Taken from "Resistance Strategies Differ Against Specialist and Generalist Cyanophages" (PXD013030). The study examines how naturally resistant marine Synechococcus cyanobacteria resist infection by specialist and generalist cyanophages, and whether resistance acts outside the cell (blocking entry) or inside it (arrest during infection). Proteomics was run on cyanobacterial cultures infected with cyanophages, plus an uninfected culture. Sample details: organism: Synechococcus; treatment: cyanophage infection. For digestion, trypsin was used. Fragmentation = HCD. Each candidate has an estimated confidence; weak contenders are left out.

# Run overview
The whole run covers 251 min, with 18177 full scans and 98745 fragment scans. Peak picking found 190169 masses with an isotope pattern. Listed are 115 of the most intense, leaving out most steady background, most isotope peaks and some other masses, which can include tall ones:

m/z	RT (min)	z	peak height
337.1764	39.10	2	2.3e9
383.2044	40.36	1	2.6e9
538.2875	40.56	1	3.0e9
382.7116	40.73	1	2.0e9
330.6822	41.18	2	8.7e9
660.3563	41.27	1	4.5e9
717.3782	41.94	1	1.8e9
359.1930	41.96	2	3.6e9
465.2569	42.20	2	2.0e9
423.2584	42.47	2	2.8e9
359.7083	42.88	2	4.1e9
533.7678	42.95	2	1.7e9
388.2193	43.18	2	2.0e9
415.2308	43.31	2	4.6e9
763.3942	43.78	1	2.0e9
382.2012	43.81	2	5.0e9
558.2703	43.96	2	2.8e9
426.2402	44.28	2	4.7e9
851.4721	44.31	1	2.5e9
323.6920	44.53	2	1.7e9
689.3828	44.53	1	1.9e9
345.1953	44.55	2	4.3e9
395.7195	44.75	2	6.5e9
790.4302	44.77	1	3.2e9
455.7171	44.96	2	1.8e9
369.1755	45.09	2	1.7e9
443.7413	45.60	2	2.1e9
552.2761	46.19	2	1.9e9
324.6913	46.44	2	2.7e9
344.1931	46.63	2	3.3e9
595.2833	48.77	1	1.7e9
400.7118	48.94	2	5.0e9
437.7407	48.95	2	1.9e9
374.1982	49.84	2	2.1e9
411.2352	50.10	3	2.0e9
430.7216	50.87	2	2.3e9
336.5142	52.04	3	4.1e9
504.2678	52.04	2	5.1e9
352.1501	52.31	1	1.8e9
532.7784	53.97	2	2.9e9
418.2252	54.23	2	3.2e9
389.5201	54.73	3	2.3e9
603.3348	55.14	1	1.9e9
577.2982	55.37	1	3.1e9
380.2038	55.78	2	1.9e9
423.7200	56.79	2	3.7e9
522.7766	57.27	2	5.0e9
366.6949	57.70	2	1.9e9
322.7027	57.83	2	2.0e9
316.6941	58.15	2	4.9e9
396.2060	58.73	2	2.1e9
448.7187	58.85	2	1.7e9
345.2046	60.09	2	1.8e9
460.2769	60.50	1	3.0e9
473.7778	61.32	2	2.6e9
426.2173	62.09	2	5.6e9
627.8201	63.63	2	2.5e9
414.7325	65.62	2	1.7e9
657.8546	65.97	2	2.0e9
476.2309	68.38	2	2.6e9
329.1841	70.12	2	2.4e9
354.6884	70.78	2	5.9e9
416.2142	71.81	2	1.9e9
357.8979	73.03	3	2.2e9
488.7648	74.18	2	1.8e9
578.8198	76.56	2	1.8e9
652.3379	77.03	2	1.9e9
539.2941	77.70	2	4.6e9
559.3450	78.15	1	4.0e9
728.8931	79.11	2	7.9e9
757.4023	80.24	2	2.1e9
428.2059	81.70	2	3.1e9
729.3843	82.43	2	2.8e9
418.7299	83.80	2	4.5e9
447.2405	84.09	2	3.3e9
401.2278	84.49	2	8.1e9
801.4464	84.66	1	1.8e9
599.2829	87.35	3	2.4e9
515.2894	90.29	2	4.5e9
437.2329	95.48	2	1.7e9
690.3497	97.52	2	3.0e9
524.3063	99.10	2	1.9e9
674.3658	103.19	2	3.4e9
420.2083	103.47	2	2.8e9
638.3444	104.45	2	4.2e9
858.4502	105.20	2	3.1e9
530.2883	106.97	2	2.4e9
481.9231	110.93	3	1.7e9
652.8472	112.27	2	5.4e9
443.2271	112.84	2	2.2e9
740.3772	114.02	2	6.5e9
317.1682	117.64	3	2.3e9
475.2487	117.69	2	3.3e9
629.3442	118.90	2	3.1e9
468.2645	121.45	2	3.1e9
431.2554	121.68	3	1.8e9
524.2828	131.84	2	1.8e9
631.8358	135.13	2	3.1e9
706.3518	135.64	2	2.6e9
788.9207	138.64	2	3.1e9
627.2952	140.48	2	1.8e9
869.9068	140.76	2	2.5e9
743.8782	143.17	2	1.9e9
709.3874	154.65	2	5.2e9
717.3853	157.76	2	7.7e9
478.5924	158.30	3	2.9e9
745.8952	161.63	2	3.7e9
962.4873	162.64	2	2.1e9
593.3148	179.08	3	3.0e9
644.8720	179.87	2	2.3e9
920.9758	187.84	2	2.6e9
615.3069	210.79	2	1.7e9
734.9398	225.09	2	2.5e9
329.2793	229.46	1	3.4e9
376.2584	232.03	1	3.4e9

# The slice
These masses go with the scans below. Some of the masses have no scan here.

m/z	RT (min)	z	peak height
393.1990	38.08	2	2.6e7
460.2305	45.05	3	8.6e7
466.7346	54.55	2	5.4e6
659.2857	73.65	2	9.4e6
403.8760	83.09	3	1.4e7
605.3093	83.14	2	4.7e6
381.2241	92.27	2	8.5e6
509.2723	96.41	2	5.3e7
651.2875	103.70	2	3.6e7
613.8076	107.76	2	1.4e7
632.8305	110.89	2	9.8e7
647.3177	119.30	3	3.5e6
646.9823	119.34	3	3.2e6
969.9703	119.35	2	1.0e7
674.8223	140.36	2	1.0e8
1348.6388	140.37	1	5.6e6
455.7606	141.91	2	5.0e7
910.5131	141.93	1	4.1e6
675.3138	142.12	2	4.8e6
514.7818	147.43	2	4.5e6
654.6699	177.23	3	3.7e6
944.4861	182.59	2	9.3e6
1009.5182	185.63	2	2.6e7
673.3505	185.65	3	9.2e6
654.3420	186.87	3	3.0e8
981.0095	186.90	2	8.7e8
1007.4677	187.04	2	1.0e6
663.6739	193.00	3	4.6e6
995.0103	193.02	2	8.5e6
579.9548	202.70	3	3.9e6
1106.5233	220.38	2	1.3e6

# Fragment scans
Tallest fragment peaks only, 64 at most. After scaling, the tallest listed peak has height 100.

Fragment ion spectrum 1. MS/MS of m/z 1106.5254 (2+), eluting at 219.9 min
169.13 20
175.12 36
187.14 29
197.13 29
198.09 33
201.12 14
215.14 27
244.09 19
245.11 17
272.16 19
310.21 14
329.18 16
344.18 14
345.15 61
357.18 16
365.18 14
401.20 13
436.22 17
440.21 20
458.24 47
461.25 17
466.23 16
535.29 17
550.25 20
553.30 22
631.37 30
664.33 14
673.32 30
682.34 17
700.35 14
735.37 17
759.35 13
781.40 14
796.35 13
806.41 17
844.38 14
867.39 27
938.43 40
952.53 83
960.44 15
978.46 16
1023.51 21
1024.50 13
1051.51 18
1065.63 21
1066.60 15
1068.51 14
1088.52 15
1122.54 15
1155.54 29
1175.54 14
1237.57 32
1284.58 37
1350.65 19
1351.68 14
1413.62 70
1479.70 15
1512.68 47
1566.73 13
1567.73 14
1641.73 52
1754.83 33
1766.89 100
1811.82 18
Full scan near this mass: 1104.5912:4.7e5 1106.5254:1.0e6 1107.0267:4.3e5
Fragment matches: 187.14 [a2], 197.13 [b2-H2O], 215.14 [b2], 244.09 [int GEG], 272.16 [b3], 357.18 [int LGEG], 365.18 [y3], 401.20 [b4], 436.22 [y4], 440.21 [b5-H2O], 535.29 [y5], 553.30 [b6-H2O], 664.33 [y6], 682.34 [b7-H2O], 700.35 [b7], 735.37 [y7], 781.40 [b8-H2O], 806.41 [y8], 1068.51 [y10], 1155.54 [y11], 1284.58 [y12], 1413.62 [y13], 1512.68 [y14], 1641.73 [y15], 1754.83 [y16], 1811.82 [y17]
Candidate: TLGEGIEVEESDFAAEVASMK (secure)

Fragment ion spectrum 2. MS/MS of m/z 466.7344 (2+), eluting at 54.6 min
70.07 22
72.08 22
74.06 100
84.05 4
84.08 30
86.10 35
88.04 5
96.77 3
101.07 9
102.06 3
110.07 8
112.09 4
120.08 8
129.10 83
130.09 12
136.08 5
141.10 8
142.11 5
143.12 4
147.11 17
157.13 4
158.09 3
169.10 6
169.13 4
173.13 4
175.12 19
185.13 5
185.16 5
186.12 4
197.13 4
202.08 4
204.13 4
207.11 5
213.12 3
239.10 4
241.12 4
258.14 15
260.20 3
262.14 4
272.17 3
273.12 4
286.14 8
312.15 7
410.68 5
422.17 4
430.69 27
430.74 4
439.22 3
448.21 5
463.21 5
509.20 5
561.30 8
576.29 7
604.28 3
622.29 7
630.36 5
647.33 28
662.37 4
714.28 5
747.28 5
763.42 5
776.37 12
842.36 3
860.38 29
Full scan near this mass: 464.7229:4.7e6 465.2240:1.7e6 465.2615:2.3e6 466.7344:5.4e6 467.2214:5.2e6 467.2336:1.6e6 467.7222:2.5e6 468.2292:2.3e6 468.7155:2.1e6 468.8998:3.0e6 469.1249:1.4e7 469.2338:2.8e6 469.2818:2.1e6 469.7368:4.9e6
Fragment matches: 72.08 [V immonium], 84.05 [E-H2O immonium], 86.10 [L/I immonium], 101.07 [Q immonium], 102.06 [E immonium], 112.09 [R-NH3 immonium], 129.10 [a1], 158.09 [y1-NH3], 175.12 [y1], 258.14 [a2], 286.14 [b2], 463.21 [y3], 576.29 [y4], 647.33 [y5], 776.37 [y6]
Candidate: (+57.02)-VEALC(+57.02)QR (favoured)

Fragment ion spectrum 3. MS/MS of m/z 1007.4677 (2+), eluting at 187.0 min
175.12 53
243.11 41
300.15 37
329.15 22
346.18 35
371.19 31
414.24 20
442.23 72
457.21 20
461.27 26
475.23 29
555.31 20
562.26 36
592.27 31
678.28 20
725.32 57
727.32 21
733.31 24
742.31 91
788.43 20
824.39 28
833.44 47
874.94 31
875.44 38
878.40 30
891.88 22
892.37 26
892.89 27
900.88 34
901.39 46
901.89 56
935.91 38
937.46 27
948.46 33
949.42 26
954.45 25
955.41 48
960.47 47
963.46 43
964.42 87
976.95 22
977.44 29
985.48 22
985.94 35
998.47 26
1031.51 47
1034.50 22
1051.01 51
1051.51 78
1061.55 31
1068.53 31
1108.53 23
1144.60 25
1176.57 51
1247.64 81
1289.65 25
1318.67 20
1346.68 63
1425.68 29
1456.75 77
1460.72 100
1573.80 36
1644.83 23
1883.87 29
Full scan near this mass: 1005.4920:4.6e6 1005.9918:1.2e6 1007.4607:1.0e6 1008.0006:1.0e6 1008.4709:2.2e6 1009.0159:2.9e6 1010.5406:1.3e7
Fragment matches: 175.12 [y1], 346.18 [y3], 457.21 [y4-H2O], 475.23 [y4], 562.26 [y5], 725.32 [y6], 742.31 [y13-NH3²⁺], 824.39 [y7], 892.89 [y16-NH3²⁺], 901.39 [y16²⁺], 901.89 [y16²⁺ 13C], 937.46 [y8], 1034.50 [y9-NH3], 1051.51 [y9], 1247.64 [y11], 1318.67 [y12]
Candidate: LVPGFEAPVNLVYSEGNR with an iron(III) ion in place of three protons (+52.911 Da) (unlocalised) (probable)

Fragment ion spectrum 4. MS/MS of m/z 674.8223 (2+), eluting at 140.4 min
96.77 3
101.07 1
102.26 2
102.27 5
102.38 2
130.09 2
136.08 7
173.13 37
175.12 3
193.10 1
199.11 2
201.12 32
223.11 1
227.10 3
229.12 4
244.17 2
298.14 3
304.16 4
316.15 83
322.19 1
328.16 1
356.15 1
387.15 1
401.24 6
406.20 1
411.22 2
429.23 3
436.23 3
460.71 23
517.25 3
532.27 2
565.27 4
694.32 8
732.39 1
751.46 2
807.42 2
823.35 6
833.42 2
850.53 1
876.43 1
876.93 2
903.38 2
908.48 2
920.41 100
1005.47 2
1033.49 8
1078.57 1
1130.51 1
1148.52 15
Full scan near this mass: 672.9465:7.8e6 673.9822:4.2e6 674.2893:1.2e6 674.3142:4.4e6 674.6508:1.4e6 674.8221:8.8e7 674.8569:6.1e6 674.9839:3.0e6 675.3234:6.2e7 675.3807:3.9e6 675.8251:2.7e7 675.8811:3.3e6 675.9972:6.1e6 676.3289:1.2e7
Fragment matches: 173.13 [a2], 175.12 [y1], 199.11 [int PE-CO], 201.12 [b2], 227.10 [int PE], 229.12 [int LD], 298.14 [b3-H2O], 316.15 [b3], 322.19 [y2], 356.15 [int PEE], 401.24 [a4], 411.22 [b4-H2O], 429.23 [b4], 436.23 [y3], 460.71 [y7²⁺], 517.25 [y8²⁺], 565.27 [y4], 694.32 [y5], 823.35 [y6], 903.38 [y7-NH3], 920.41 [y7], 1033.49 [y8], 1130.51 [y9-H2O], 1148.52 [y9]
Candidate: SLDLPEEENFR (secure)
Likely also present: AAQGITPFTDLSK [z=2] - 328.16 [b4], 807.42 [y7], 908.48 [y8], 1078.57 [y10]

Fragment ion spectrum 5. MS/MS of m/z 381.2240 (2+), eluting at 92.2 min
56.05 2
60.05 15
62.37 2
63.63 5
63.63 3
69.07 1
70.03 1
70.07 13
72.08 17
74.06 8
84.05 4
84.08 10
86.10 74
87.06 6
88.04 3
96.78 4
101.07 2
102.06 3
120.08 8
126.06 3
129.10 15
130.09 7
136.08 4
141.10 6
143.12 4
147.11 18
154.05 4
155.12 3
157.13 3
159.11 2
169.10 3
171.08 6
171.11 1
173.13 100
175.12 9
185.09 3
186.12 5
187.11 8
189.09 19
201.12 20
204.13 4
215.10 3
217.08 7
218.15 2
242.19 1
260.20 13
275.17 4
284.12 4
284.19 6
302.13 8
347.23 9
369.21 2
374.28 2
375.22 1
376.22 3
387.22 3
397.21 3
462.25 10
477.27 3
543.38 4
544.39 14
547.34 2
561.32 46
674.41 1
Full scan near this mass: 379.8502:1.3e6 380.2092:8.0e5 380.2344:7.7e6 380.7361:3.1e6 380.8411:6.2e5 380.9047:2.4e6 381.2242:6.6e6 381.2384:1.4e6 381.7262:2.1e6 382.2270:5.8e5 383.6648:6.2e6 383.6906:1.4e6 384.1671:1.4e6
Fragment matches: 60.05 [a1], 72.08 [V immonium], 84.08 [K-NH3 immonium], 86.10 [L/I immonium], 88.04 [D immonium], 129.10 [y1-H2O], 130.09 [y1-NH3], 147.11 [y1], 173.13 [a2], 187.11 [int VD-CO], 201.12 [b2], 215.10 [int VD], 242.19 [y2-H2O], 260.20 [y2], 284.12 [int VDS-H2O], 302.13 [int VDS], 347.23 [y3], 397.21 [b4-H2O], 462.25 [y4], 561.32 [y5], 674.41 [y6]
Candidate: SLVDSIK (secure)

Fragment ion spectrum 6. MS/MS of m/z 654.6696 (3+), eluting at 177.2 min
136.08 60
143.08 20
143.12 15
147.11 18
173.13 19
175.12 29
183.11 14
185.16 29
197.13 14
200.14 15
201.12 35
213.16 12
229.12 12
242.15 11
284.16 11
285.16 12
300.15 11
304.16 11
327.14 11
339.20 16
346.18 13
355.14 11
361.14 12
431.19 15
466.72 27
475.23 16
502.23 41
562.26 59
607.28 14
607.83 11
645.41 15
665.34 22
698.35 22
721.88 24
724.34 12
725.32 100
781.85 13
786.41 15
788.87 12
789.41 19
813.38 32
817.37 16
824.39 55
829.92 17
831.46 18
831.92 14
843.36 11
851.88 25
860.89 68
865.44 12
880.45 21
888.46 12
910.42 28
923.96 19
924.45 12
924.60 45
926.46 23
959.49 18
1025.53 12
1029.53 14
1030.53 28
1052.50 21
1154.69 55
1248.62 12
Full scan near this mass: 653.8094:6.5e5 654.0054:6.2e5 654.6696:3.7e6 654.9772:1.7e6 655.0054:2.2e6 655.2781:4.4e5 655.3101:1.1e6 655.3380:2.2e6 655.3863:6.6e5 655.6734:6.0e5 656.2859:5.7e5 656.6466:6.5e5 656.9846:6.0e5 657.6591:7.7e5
Relative to scan 3, this peptide measures about 51.93 Da lighter. Shared peaks include that scan's y1, y3, y4, y5, y6 and y7.
Fragment matches: 136.08 [Y immonium], 175.12 [y1], 185.16 [a2], 213.16 [b2], 346.18 [y3], 431.19 [int PGFE], 475.23 [y4], 502.23 [int PGFEA], 562.26 [y5], 725.32 [y6], 824.39 [y7], 1025.53 [b10], 1052.50 [y9], 1248.62 [y11]
Candidate: LVPGFEAPVN(+0.98)LVYSEGNR (secure)

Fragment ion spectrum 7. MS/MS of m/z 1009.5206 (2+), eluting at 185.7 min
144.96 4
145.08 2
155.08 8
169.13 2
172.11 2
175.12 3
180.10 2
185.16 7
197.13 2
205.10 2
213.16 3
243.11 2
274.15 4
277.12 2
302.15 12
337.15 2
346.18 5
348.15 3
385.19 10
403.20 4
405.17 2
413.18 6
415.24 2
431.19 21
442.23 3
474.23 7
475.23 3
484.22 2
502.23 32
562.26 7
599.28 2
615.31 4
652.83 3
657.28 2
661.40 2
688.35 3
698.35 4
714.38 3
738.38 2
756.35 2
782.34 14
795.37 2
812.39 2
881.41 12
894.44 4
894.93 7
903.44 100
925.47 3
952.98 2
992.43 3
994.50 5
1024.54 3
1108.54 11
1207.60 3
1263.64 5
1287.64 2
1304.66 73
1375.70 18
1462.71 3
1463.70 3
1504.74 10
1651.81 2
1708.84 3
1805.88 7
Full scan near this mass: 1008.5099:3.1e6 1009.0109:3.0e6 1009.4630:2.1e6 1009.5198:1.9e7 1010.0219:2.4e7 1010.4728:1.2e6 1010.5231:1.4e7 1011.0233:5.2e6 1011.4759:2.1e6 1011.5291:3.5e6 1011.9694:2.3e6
Fragment matches: none
Candidate: none found

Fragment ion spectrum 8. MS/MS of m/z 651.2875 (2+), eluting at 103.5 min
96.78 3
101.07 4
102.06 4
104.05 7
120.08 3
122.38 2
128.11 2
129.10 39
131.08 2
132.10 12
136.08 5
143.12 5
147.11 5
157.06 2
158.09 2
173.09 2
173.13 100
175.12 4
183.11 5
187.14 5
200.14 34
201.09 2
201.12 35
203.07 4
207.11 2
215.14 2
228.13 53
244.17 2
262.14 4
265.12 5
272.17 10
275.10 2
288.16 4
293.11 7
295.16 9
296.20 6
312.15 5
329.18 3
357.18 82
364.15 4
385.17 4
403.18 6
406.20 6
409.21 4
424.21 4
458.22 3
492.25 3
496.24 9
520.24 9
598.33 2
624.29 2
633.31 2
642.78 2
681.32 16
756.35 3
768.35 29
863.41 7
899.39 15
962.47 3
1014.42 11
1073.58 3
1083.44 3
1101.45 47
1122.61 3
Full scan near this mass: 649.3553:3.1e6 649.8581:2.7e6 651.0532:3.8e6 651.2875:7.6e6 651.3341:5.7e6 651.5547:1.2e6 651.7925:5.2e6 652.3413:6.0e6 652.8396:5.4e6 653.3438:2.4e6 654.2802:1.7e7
Fragment matches: 101.07 [Q immonium], 104.05 [M immonium], 120.08 [F immonium], 129.10 [y1-H2O], 147.11 [y1], 173.13 [a2], 183.11 [b2-H2O], 201.12 [b2], 203.07 [int SD], 262.14 [y2], 288.16 [b3], 385.17 [b4-H2O], 403.18 [b4], 409.21 [y3], 496.24 [y4], 624.29 [y5], 681.32 [y6], 768.35 [y7], 899.39 [y8], 1014.42 [y9], 1083.44 [y10-H2O], 1101.45 [y10]
Candidate: SLSDMSGQSFDK (secure)

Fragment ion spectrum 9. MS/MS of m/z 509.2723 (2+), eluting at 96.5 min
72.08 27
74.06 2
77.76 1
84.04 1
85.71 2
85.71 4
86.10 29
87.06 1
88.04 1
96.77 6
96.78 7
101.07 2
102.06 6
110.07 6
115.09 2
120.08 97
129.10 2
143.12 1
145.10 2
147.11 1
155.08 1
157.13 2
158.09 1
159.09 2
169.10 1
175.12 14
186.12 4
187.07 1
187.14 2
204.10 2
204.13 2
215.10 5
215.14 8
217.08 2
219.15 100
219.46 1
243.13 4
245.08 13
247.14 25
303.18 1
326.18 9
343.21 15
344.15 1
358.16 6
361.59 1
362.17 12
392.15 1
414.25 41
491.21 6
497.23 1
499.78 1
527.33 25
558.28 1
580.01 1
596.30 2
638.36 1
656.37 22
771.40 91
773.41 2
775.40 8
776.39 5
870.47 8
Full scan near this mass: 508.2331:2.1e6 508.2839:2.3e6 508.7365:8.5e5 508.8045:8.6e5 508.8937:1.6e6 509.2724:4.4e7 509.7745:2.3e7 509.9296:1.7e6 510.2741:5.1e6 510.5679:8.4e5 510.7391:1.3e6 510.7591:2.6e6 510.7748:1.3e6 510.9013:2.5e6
Fragment matches: 72.08 [V immonium], 84.04 [E-H2O immonium], 86.10 [L/I immonium], 88.04 [D immonium], 102.06 [E immonium], 120.08 [F immonium], 158.09 [y1-NH3], 169.10 [int AP], 175.12 [y1], 215.10 [int VD], 215.14 [int EI-CO], 217.08 [int DE-CO], 219.15 [a2], 243.13 [int EI], 245.08 [int DE], 247.14 [b2], 326.18 [y3-NH3], 343.21 [y3], 344.15 [int VDE], 358.16 [int DEI], 362.17 [b3], 414.25 [y4], 491.21 [b4], 527.33 [y5], 638.36 [y6-H2O], 656.37 [y6], 771.40 [y7], 870.47 [y8]
Candidate: FVDEIAPAR (secure)

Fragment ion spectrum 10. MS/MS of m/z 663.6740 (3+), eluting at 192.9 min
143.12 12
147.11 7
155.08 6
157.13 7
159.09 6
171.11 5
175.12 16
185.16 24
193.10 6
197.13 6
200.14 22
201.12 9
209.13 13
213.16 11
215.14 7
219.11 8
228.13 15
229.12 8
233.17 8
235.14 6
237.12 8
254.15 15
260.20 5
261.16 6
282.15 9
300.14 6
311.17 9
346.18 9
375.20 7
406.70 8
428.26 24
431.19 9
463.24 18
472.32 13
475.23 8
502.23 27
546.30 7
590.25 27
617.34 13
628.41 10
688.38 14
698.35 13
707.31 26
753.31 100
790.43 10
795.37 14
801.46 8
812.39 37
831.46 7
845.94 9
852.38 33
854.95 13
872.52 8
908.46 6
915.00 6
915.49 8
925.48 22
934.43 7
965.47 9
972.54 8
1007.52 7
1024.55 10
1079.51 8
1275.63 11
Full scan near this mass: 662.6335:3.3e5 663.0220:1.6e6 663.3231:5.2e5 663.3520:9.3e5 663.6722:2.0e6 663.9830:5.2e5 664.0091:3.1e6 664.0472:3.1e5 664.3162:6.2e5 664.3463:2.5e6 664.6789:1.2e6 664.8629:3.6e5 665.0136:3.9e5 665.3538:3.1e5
Compared with scan 3, the neutral mass is about 24.92 Da lighter. The peaks in common include scan 3's y1, y3 and y4.
Fragment matches: 175.12 [y1], 185.16 [a2], 213.16 [b2], 254.15 [int VPG], 311.17 [int PVN], 346.18 [y3], 431.19 [int PGFE], 475.23 [y4], 502.23 [int PGFEA], 590.25 [y5], 753.31 [y6], 852.38 [y7], 965.47 [y8], 1007.52 [b10-NH3], 1024.55 [b10], 1079.51 [y9], 1275.63 [y11]
Candidate: LVPGFEAPVNLVYS(+27.99)EGNR (probable)

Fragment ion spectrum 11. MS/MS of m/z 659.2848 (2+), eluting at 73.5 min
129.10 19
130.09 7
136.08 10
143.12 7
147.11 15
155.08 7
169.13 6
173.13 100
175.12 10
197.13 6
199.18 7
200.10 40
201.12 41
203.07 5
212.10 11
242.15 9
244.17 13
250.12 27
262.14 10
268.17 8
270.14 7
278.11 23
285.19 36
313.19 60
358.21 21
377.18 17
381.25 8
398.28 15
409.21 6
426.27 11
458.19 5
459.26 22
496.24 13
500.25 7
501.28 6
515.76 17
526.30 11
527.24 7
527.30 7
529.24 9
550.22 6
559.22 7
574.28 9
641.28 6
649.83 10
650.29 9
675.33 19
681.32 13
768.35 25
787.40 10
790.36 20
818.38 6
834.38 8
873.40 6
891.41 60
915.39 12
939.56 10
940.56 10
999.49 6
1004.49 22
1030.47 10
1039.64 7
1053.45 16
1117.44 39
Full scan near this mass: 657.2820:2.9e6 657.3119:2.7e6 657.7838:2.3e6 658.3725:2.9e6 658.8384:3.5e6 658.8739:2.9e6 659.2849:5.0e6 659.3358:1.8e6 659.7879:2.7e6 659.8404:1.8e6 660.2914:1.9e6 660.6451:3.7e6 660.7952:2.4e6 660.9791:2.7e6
Compared with scan 8, this peptide measures about 15.99 Da heavier. Shared peaks include that scan's b2, y1, y2, y3, y4, y6 and y7. Moved by the same mass: scan 8's y8 to 915.39, y10 to 1117.44.
Fragment matches: 129.10 [y1-H2O], 130.09 [y1-NH3], 147.11 [y1], 173.13 [a2], 201.12 [b2], 262.14 [y2], 270.14 [b3-H2O], 409.21 [y3], 458.19 [y8²⁺], 496.24 [y4], 550.22 [b5], 559.22 [y10²⁺], 681.32 [y6], 768.35 [y7], 915.39 [y8], 1053.45 [y10-CH4SO], 1117.44 [y10]
Candidate: SLSDM(+15.99)SGQSFDK (secure)

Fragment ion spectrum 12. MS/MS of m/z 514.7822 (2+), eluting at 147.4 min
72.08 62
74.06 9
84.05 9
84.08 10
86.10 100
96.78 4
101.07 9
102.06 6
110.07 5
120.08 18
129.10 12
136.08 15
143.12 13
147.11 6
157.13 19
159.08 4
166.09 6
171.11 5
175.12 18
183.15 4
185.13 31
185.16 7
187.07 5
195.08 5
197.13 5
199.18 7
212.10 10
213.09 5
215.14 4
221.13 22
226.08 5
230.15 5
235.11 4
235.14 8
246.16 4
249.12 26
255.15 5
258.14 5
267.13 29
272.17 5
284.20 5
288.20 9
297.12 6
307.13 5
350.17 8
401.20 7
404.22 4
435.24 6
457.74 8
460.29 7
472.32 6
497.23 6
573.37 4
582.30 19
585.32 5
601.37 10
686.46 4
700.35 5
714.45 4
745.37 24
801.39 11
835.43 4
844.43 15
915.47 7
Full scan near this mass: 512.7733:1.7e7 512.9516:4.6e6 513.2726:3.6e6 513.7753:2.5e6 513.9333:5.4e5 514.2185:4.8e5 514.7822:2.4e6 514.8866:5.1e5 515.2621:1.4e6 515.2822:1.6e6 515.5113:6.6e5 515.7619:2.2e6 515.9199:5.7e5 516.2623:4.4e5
Fragment matches: 72.08 [V immonium], 86.10 [L/I immonium], 120.08 [F immonium], 136.08 [Y immonium], 143.12 [int AV-CO], 157.13 [a2], 171.11 [int AV], 175.12 [y1], 185.13 [b2], 255.15 [y2-NH3], 272.17 [y2], 284.20 [b3], 435.24 [y3], 582.30 [y4], 745.37 [y5], 844.43 [y6], 915.47 [y7]
Candidate: LAVYFYPR (secure)

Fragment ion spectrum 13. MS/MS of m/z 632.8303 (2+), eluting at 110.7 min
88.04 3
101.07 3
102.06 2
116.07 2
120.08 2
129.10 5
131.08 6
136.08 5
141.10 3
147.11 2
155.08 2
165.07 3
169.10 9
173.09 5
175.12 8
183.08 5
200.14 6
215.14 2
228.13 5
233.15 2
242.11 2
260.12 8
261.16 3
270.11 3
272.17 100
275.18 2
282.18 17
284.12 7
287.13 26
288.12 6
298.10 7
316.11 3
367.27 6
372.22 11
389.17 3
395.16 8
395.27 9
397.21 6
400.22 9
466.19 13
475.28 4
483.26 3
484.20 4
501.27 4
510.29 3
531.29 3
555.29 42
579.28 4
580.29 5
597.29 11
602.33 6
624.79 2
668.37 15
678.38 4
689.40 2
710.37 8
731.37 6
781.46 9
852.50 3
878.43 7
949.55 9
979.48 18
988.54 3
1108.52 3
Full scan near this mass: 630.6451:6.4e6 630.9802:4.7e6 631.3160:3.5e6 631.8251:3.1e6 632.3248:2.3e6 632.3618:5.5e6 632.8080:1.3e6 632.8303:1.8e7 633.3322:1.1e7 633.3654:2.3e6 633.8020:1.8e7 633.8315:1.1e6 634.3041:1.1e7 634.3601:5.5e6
Fragment matches: 88.04 [D immonium], 102.06 [a1], 141.10 [int PA-CO], 169.10 [int PA], 173.09 [a2], 175.12 [y1], 183.08 [b2-H2O], 272.17 [y2], 282.18 [int PAL], 284.12 [int ADP], 288.12 [a3], 298.10 [b3-H2O], 316.11 [b3], 395.16 [b4-H2O], 395.27 [int PALI], 397.21 [int DPAL], 466.19 [b5-H2O], 475.28 [y9²⁺], 484.20 [b5], 555.29 [y5], 579.28 [b6-H2O], 597.29 [b6], 668.37 [y6], 710.37 [b7], 781.46 [y7], 852.50 [y8], 949.55 [y9]
Candidate: EADPALIPADPR (secure)

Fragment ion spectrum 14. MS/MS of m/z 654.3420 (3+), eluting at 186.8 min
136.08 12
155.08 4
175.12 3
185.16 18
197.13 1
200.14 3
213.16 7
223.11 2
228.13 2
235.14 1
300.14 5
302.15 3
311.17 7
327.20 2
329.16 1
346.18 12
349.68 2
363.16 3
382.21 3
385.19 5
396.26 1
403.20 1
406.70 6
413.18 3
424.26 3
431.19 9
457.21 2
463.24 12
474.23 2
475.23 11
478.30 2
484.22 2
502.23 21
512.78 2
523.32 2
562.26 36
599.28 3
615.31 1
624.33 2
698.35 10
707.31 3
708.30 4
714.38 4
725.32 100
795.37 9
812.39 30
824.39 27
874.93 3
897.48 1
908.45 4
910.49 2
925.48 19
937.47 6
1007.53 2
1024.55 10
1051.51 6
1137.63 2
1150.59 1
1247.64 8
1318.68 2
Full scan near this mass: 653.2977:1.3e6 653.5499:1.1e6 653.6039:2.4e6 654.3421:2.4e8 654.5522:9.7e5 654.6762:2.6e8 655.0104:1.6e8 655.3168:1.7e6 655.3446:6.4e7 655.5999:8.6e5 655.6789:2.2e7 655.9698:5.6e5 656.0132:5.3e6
Against scan 6, the neutral mass is about 0.98 Da lighter. Shared peaks include scan 6's b2, y1, y3, y4, y5, y6 and y7. Shifted by that mass: scan 6's b10 to 1024.55, y9 to 1051.51, y11 to 1247.64.
Fragment matches: 136.08 [Y immonium], 155.08 [int PG], 175.12 [y1], 185.16 [a2], 197.13 [int VP], 200.14 [int NL-CO], 213.16 [b2], 228.13 [int NL], 302.15 [int PGF], 311.17 [int PVN], 327.20 [int VNL], 329.16 [y3-NH3], 346.18 [y3], 363.16 [y6²⁺], 382.21 [int APVN], 424.26 [int PVNL], 431.19 [int PGFE], 457.21 [y4-H2O], 475.23 [y4], 502.23 [int PGFEA], 523.32 [int PVNLV], 562.26 [y5], 599.28 [int PGFEAP], 615.31 [y11-H2O²⁺], 624.33 [y11²⁺], 707.31 [y6-H2O], 708.30 [y6-NH3], 714.38 [b7], 725.32 [y6], 824.39 [y7], 874.93 [y16²⁺], 937.47 [y8], 1007.53 [b10-NH3], 1024.55 [b10], 1051.51 [y9], 1137.63 [b11], 1150.59 [y10], 1247.64 [y11], 1318.68 [y12]
Candidate: LVPGFEAPVNLVYSEGNR (secure)

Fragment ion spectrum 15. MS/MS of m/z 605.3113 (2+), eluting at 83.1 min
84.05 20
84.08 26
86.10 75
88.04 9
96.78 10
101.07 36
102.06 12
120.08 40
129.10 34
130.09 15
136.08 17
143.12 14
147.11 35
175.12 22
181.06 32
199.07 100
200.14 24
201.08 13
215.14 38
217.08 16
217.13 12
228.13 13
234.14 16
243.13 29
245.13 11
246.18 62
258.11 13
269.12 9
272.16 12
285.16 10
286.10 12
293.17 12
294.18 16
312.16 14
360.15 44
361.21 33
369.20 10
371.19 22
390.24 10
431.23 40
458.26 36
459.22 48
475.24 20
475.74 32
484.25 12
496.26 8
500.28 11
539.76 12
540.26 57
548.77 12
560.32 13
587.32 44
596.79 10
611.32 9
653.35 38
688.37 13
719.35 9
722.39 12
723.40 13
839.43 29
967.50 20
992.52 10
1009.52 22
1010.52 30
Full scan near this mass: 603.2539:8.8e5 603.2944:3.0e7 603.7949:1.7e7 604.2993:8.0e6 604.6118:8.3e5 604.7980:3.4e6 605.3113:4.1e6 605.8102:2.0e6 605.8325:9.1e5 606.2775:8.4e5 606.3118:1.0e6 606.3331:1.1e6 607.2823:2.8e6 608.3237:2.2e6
Fragment matches: 84.05 [E-H2O immonium], 86.10 [L/I immonium], 101.07 [Q immonium], 102.06 [E immonium], 175.12 [y1], 215.14 [a2], 243.13 [b2], 285.16 [int LGN], 369.20 [y3], 371.19 [b3], 475.74 [y8-NH3²⁺], 484.25 [y8²⁺], 539.76 [y9-H2O²⁺], 540.26 [y5], 548.77 [y9²⁺], 596.79 [precursor-NH3²⁺], 653.35 [y6], 839.43 [y7]
Candidate: IEQWLGNHGR (secure)

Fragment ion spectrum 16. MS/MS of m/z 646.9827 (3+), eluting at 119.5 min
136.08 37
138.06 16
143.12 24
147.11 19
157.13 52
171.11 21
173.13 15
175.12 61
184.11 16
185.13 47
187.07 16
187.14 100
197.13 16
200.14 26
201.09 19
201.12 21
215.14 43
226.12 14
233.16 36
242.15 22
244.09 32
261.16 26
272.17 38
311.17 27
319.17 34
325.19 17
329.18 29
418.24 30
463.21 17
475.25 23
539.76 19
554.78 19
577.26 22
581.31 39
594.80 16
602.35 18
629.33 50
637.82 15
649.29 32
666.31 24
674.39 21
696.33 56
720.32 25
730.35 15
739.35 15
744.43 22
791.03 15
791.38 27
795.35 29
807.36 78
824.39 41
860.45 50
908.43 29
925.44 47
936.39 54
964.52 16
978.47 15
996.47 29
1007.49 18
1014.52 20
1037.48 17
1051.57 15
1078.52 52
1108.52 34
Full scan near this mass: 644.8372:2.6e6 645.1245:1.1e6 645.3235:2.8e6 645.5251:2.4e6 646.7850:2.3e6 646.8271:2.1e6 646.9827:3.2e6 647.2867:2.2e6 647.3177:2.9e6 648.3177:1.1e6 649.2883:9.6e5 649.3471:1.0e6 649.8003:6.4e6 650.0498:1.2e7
Fragment matches: 136.08 [Y immonium], 175.12 [y1], 233.16 [a2], 261.16 [b2], 319.17 [y3], 418.24 [y4], 581.31 [y5], 696.33 [y6], 730.35 [y13-H2O²⁺], 739.35 [y13²⁺], 807.36 [y7-NH3], 824.39 [y7], 925.44 [y8], 978.47 [y9-H2O], 996.47 [y9]
Candidate: IFNSPQQQATQDYVSGR (secure)
Likely also present: ADGLESAWC(+57.02)QR [z=2] - 187.07 [b2], 244.09 [b3], 463.21 [y3], 649.29 [y4], 720.32 [y5], 936.39 [y7]

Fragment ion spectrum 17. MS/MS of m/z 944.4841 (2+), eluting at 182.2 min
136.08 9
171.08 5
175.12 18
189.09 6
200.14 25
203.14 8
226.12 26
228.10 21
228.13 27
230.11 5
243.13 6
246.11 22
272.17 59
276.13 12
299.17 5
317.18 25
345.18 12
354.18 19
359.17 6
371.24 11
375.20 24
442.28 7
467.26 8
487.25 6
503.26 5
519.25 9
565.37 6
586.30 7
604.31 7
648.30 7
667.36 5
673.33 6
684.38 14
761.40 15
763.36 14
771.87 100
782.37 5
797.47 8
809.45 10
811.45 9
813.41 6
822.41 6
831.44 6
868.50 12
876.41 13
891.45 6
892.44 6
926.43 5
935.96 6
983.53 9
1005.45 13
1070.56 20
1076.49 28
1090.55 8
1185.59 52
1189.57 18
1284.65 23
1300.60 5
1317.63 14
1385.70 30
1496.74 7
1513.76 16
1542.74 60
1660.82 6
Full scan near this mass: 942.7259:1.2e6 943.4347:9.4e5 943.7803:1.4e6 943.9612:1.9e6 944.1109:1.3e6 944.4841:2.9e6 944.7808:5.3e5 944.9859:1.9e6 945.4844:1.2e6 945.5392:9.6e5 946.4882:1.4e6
Fragment matches: 175.12 [y1], 200.14 [a2], 228.13 [b2], 230.11 [int QT], 272.17 [y2], 276.13 [int FQ], 299.17 [int ALN], 371.24 [y3], 375.20 [b3], 442.28 [y4], 503.26 [b4], 586.30 [b5-H2O], 604.31 [b5], 667.36 [y6-NH3], 684.38 [y6], 797.47 [y7], 822.41 [y15-NH3²⁺], 868.50 [y8], 983.53 [y9], 1070.56 [y10], 1185.59 [y11], 1284.65 [y12], 1385.70 [y13], 1496.74 [y14-NH3], 1513.76 [y14], 1660.82 [y15]
Candidate: NLFQTVDSDALNQAVPR (secure)

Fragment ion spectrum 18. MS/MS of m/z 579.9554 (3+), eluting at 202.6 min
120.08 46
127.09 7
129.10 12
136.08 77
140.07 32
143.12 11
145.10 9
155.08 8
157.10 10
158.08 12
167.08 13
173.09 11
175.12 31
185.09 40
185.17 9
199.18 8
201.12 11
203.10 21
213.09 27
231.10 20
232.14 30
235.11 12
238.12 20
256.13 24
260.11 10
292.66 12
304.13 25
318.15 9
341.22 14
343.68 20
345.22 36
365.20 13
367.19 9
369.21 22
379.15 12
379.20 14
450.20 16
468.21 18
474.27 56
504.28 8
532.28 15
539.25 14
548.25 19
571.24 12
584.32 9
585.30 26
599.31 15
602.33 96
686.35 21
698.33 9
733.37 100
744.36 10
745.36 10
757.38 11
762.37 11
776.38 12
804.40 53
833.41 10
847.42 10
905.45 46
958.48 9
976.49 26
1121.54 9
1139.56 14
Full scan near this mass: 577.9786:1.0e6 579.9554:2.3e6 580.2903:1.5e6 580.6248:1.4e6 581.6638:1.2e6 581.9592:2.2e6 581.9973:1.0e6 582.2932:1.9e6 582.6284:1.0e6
Fragment matches: 136.08 [Y immonium], 145.10 [int AT-CO], 155.08 [int AT-H2O], 157.10 [int PS-CO], 167.08 [int PS-H2O], 173.09 [int AT], 175.12 [y1], 185.09 [int PS], 203.10 [a2], 213.09 [b2-H2O], 231.10 [b2], 232.14 [y2], 235.11 [int YA], 238.12 [int PSA-H2O], 256.13 [int PSA], 260.11 [int MQ], 292.66 [y5-H2O²⁺], 345.22 [y3], 367.19 [y6²⁺], 369.21 [int PSAL], 468.21 [b5-H2O], 474.27 [y4], 532.28 [int PSALY], 584.32 [y5-H2O], 585.30 [y5-NH3], 599.31 [b6], 602.33 [y5], 733.37 [y6], 744.36 [b7-H2O], 762.37 [b7], 804.40 [y7], 833.41 [b8], 905.45 [y8], 958.48 [y9-H2O], 976.49 [y9], 1121.54 [y10-H2O], 1139.56 [y10]
Candidate: ETPSALYATAMQELGR (secure)

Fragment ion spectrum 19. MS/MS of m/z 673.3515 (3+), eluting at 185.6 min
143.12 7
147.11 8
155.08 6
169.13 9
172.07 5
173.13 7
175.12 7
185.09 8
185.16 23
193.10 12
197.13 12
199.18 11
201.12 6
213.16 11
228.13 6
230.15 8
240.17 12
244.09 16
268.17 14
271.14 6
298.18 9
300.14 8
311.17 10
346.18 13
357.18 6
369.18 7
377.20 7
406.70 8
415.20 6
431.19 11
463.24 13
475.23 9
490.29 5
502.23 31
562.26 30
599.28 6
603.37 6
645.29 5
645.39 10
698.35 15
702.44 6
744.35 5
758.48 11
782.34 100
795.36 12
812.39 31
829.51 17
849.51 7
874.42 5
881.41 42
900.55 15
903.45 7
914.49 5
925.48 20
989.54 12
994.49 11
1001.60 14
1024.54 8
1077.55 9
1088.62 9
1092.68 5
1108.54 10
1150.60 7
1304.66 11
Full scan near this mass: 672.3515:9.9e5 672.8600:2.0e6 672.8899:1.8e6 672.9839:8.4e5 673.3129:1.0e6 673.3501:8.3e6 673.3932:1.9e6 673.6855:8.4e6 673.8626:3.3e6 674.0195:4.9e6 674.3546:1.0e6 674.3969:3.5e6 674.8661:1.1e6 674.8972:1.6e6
Fragment matches: none
Candidate: unknown

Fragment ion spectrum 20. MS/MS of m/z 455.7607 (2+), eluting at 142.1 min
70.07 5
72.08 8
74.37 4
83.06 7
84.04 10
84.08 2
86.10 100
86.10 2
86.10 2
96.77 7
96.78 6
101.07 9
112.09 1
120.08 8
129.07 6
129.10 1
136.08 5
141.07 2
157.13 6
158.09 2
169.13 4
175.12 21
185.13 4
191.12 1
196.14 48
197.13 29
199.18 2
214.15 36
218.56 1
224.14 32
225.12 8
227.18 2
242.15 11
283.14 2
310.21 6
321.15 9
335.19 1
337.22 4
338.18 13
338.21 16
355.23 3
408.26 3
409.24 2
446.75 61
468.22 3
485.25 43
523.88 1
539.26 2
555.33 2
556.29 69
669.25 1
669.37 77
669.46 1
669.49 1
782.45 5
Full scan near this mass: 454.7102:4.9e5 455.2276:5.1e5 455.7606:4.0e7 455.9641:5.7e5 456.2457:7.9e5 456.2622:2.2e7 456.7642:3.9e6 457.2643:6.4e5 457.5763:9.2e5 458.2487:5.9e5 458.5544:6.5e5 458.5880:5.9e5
Fragment matches: 84.04 [Q-NH3 immonium], 86.10 [L/I immonium], 101.07 [a1], 112.09 [R-NH3 immonium], 120.08 [F immonium], 136.08 [Y immonium], 157.13 [int LA-CO], 158.09 [y1-NH3], 175.12 [y1], 185.13 [int LA], 199.18 [int LL-CO], 214.15 [a2], 224.14 [b2-H2O], 225.12 [b2-NH3], 227.18 [int LL], 242.15 [b2], 321.15 [y2-NH3], 335.19 [y5²⁺], 337.22 [b3-H2O], 338.18 [y2], 338.21 [b3-NH3], 355.23 [b3], 408.26 [b4-H2O], 409.24 [b4-NH3], 446.75 [precursor-H2O²⁺], 468.22 [y3-NH3], 485.25 [y3], 539.26 [y4-NH3], 555.33 [b5-H2O], 556.29 [y4], 669.37 [y5], 782.45 [y6]
Candidate: QLLAFYR (secure)

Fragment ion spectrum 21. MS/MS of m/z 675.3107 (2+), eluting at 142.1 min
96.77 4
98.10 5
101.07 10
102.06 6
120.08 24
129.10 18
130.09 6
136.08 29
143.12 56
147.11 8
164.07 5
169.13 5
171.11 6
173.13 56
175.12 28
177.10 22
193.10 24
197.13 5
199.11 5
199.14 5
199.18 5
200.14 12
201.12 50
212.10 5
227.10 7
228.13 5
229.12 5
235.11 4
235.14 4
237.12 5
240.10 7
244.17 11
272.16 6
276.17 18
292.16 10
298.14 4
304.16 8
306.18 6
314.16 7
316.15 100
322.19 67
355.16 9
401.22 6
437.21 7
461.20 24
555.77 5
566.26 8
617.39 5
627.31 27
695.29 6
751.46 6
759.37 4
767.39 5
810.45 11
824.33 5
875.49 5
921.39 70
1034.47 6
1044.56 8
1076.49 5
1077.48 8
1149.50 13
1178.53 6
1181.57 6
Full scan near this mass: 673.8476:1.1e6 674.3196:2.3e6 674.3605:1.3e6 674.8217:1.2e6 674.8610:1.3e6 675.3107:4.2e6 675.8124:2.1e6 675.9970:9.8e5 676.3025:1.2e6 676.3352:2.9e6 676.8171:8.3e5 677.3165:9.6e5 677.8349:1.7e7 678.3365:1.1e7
Compared with scan 4, this peptide measures about 0.98 Da heavier. Recurring here: that scan's b2, b3, y1 and y2. Shifted by that mass, divided by the ion's charge: that scan's y3 to 437.21, y4 to 566.26, y5 to 695.29, y7 to 921.39, y7²⁺ to 461.20.
Fragment matches: 102.06 [E immonium], 120.08 [F immonium], 173.13 [a2], 175.12 [y1], 199.11 [int PE-CO], 201.12 [b2], 227.10 [int PE], 229.12 [int LD], 298.14 [b3-H2O], 316.15 [b3], 322.19 [y2], 437.21 [y3], 461.20 [y7²⁺], 566.26 [y4], 695.29 [y5], 921.39 [y7], 1034.47 [y8], 1149.50 [y9]
Candidate: SLDLPEEEN(+0.98)FR (probable)

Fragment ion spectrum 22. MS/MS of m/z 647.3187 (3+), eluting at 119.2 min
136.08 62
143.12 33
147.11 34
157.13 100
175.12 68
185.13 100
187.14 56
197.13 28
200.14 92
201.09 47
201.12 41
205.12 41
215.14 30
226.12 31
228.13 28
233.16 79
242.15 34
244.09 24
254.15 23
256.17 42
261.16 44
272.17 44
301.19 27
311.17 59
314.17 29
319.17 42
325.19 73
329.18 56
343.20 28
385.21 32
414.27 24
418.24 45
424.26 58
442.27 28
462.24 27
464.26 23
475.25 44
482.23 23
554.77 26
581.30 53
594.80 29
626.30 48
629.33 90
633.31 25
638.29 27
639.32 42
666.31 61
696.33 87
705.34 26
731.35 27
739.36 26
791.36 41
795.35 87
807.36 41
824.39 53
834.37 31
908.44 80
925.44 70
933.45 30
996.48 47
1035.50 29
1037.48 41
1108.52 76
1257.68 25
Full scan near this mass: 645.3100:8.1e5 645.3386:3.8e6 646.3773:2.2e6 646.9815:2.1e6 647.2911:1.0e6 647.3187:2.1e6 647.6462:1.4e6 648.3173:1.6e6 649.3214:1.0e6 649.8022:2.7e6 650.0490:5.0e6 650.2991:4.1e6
Fragment matches: 136.08 [Y immonium], 175.12 [y1], 233.16 [a2], 261.16 [b2], 319.17 [y3], 418.24 [y4], 462.24 [b4], 482.23 [int PQQQ], 581.30 [y5], 696.33 [y6], 739.36 [y13²⁺], 807.36 [y7-NH3], 824.39 [y7], 925.44 [y8], 996.48 [y9]
Candidate: IFNSPQQQATQDYVSGR at M+1 (secure)

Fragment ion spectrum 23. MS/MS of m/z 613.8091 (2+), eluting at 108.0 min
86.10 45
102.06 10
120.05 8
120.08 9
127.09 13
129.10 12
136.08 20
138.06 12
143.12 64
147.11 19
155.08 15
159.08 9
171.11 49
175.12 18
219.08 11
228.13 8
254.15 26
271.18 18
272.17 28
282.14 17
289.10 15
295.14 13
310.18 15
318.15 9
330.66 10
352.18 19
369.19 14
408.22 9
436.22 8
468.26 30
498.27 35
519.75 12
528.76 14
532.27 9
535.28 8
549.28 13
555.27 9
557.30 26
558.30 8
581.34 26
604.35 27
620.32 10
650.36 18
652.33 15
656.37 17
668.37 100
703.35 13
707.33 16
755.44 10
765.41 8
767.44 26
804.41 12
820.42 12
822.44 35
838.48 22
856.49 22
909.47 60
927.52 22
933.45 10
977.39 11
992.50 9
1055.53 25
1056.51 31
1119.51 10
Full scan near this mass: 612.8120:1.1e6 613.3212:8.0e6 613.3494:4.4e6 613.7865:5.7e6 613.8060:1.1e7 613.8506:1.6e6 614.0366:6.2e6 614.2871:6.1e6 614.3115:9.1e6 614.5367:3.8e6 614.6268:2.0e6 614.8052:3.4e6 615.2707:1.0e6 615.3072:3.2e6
Fragment matches: 86.10 [L/I immonium], 129.10 [y1-H2O], 136.08 [Y immonium], 143.12 [a2], 147.11 [y1], 171.11 [b2], 254.15 [b3-CH4SO], 310.18 [y2], 318.15 [b3], 519.75 [y9-H2O²⁺], 528.76 [y9²⁺], 555.27 [y10-H2O²⁺], 652.33 [y5], 765.41 [y6], 822.44 [y7], 909.47 [y8], 992.50 [y9-CH4SO], 1056.51 [y9]
Candidate: VAM(+15.99)SGLNDLYK (secure)
Likely also present: AVGC(+57.02)AVGLPEPR [z=2] - 175.12 [y1], 228.13 [b3], 272.17 [y2], 498.27 [y4], 668.37 [y6], 767.44 [y7], 838.48 [y8], 1055.53 [y10]

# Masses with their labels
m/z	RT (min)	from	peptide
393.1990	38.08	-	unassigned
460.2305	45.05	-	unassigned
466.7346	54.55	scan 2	(+57.02)-VEALC(+57.02)QR (uncertain)
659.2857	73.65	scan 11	SLSDM(+15.99)SGQSFDK
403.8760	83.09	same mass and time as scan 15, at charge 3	IEQWLGNHGR
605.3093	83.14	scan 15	IEQWLGNHGR
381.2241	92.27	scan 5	SLVDSIK
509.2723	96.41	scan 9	FVDEIAPAR
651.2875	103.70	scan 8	SLSDMSGQSFDK
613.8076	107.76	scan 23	VAM(+15.99)SGLNDLYK
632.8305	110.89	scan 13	EADPALIPADPR
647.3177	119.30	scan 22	IFNSPQQQATQDYVSGR at M+1
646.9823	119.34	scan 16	IFNSPQQQATQDYVSGR
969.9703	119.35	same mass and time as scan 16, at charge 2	IFNSPQQQATQDYVSGR
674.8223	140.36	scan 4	SLDLPEEENFR
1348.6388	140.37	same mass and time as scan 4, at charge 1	SLDLPEEENFR
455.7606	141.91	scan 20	QLLAFYR
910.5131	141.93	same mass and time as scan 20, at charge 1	QLLAFYR
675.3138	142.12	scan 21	SLDLPEEEN(+0.98)FR
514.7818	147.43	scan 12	LAVYFYPR
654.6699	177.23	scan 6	LVPGFEAPVN(+0.98)LVYSEGNR
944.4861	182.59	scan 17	NLFQTVDSDALNQAVPR
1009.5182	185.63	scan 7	unassigned
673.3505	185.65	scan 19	unassigned
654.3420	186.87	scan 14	LVPGFEAPVNLVYSEGNR
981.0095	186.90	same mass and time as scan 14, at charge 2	LVPGFEAPVNLVYSEGNR
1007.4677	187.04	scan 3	LVPGFEAPVNLVYSEGNR with an iron(III) ion in place of three protons (+52.911 Da); the site is not settled
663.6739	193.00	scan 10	LVPGFEAPVNLVYS(+27.99)EGNR
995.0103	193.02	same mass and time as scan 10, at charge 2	LVPGFEAPVNLVYS(+27.99)EGNR
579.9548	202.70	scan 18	ETPSALYATAMQELGR
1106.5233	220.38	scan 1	TLGEGIEVEESDFAAEVASMK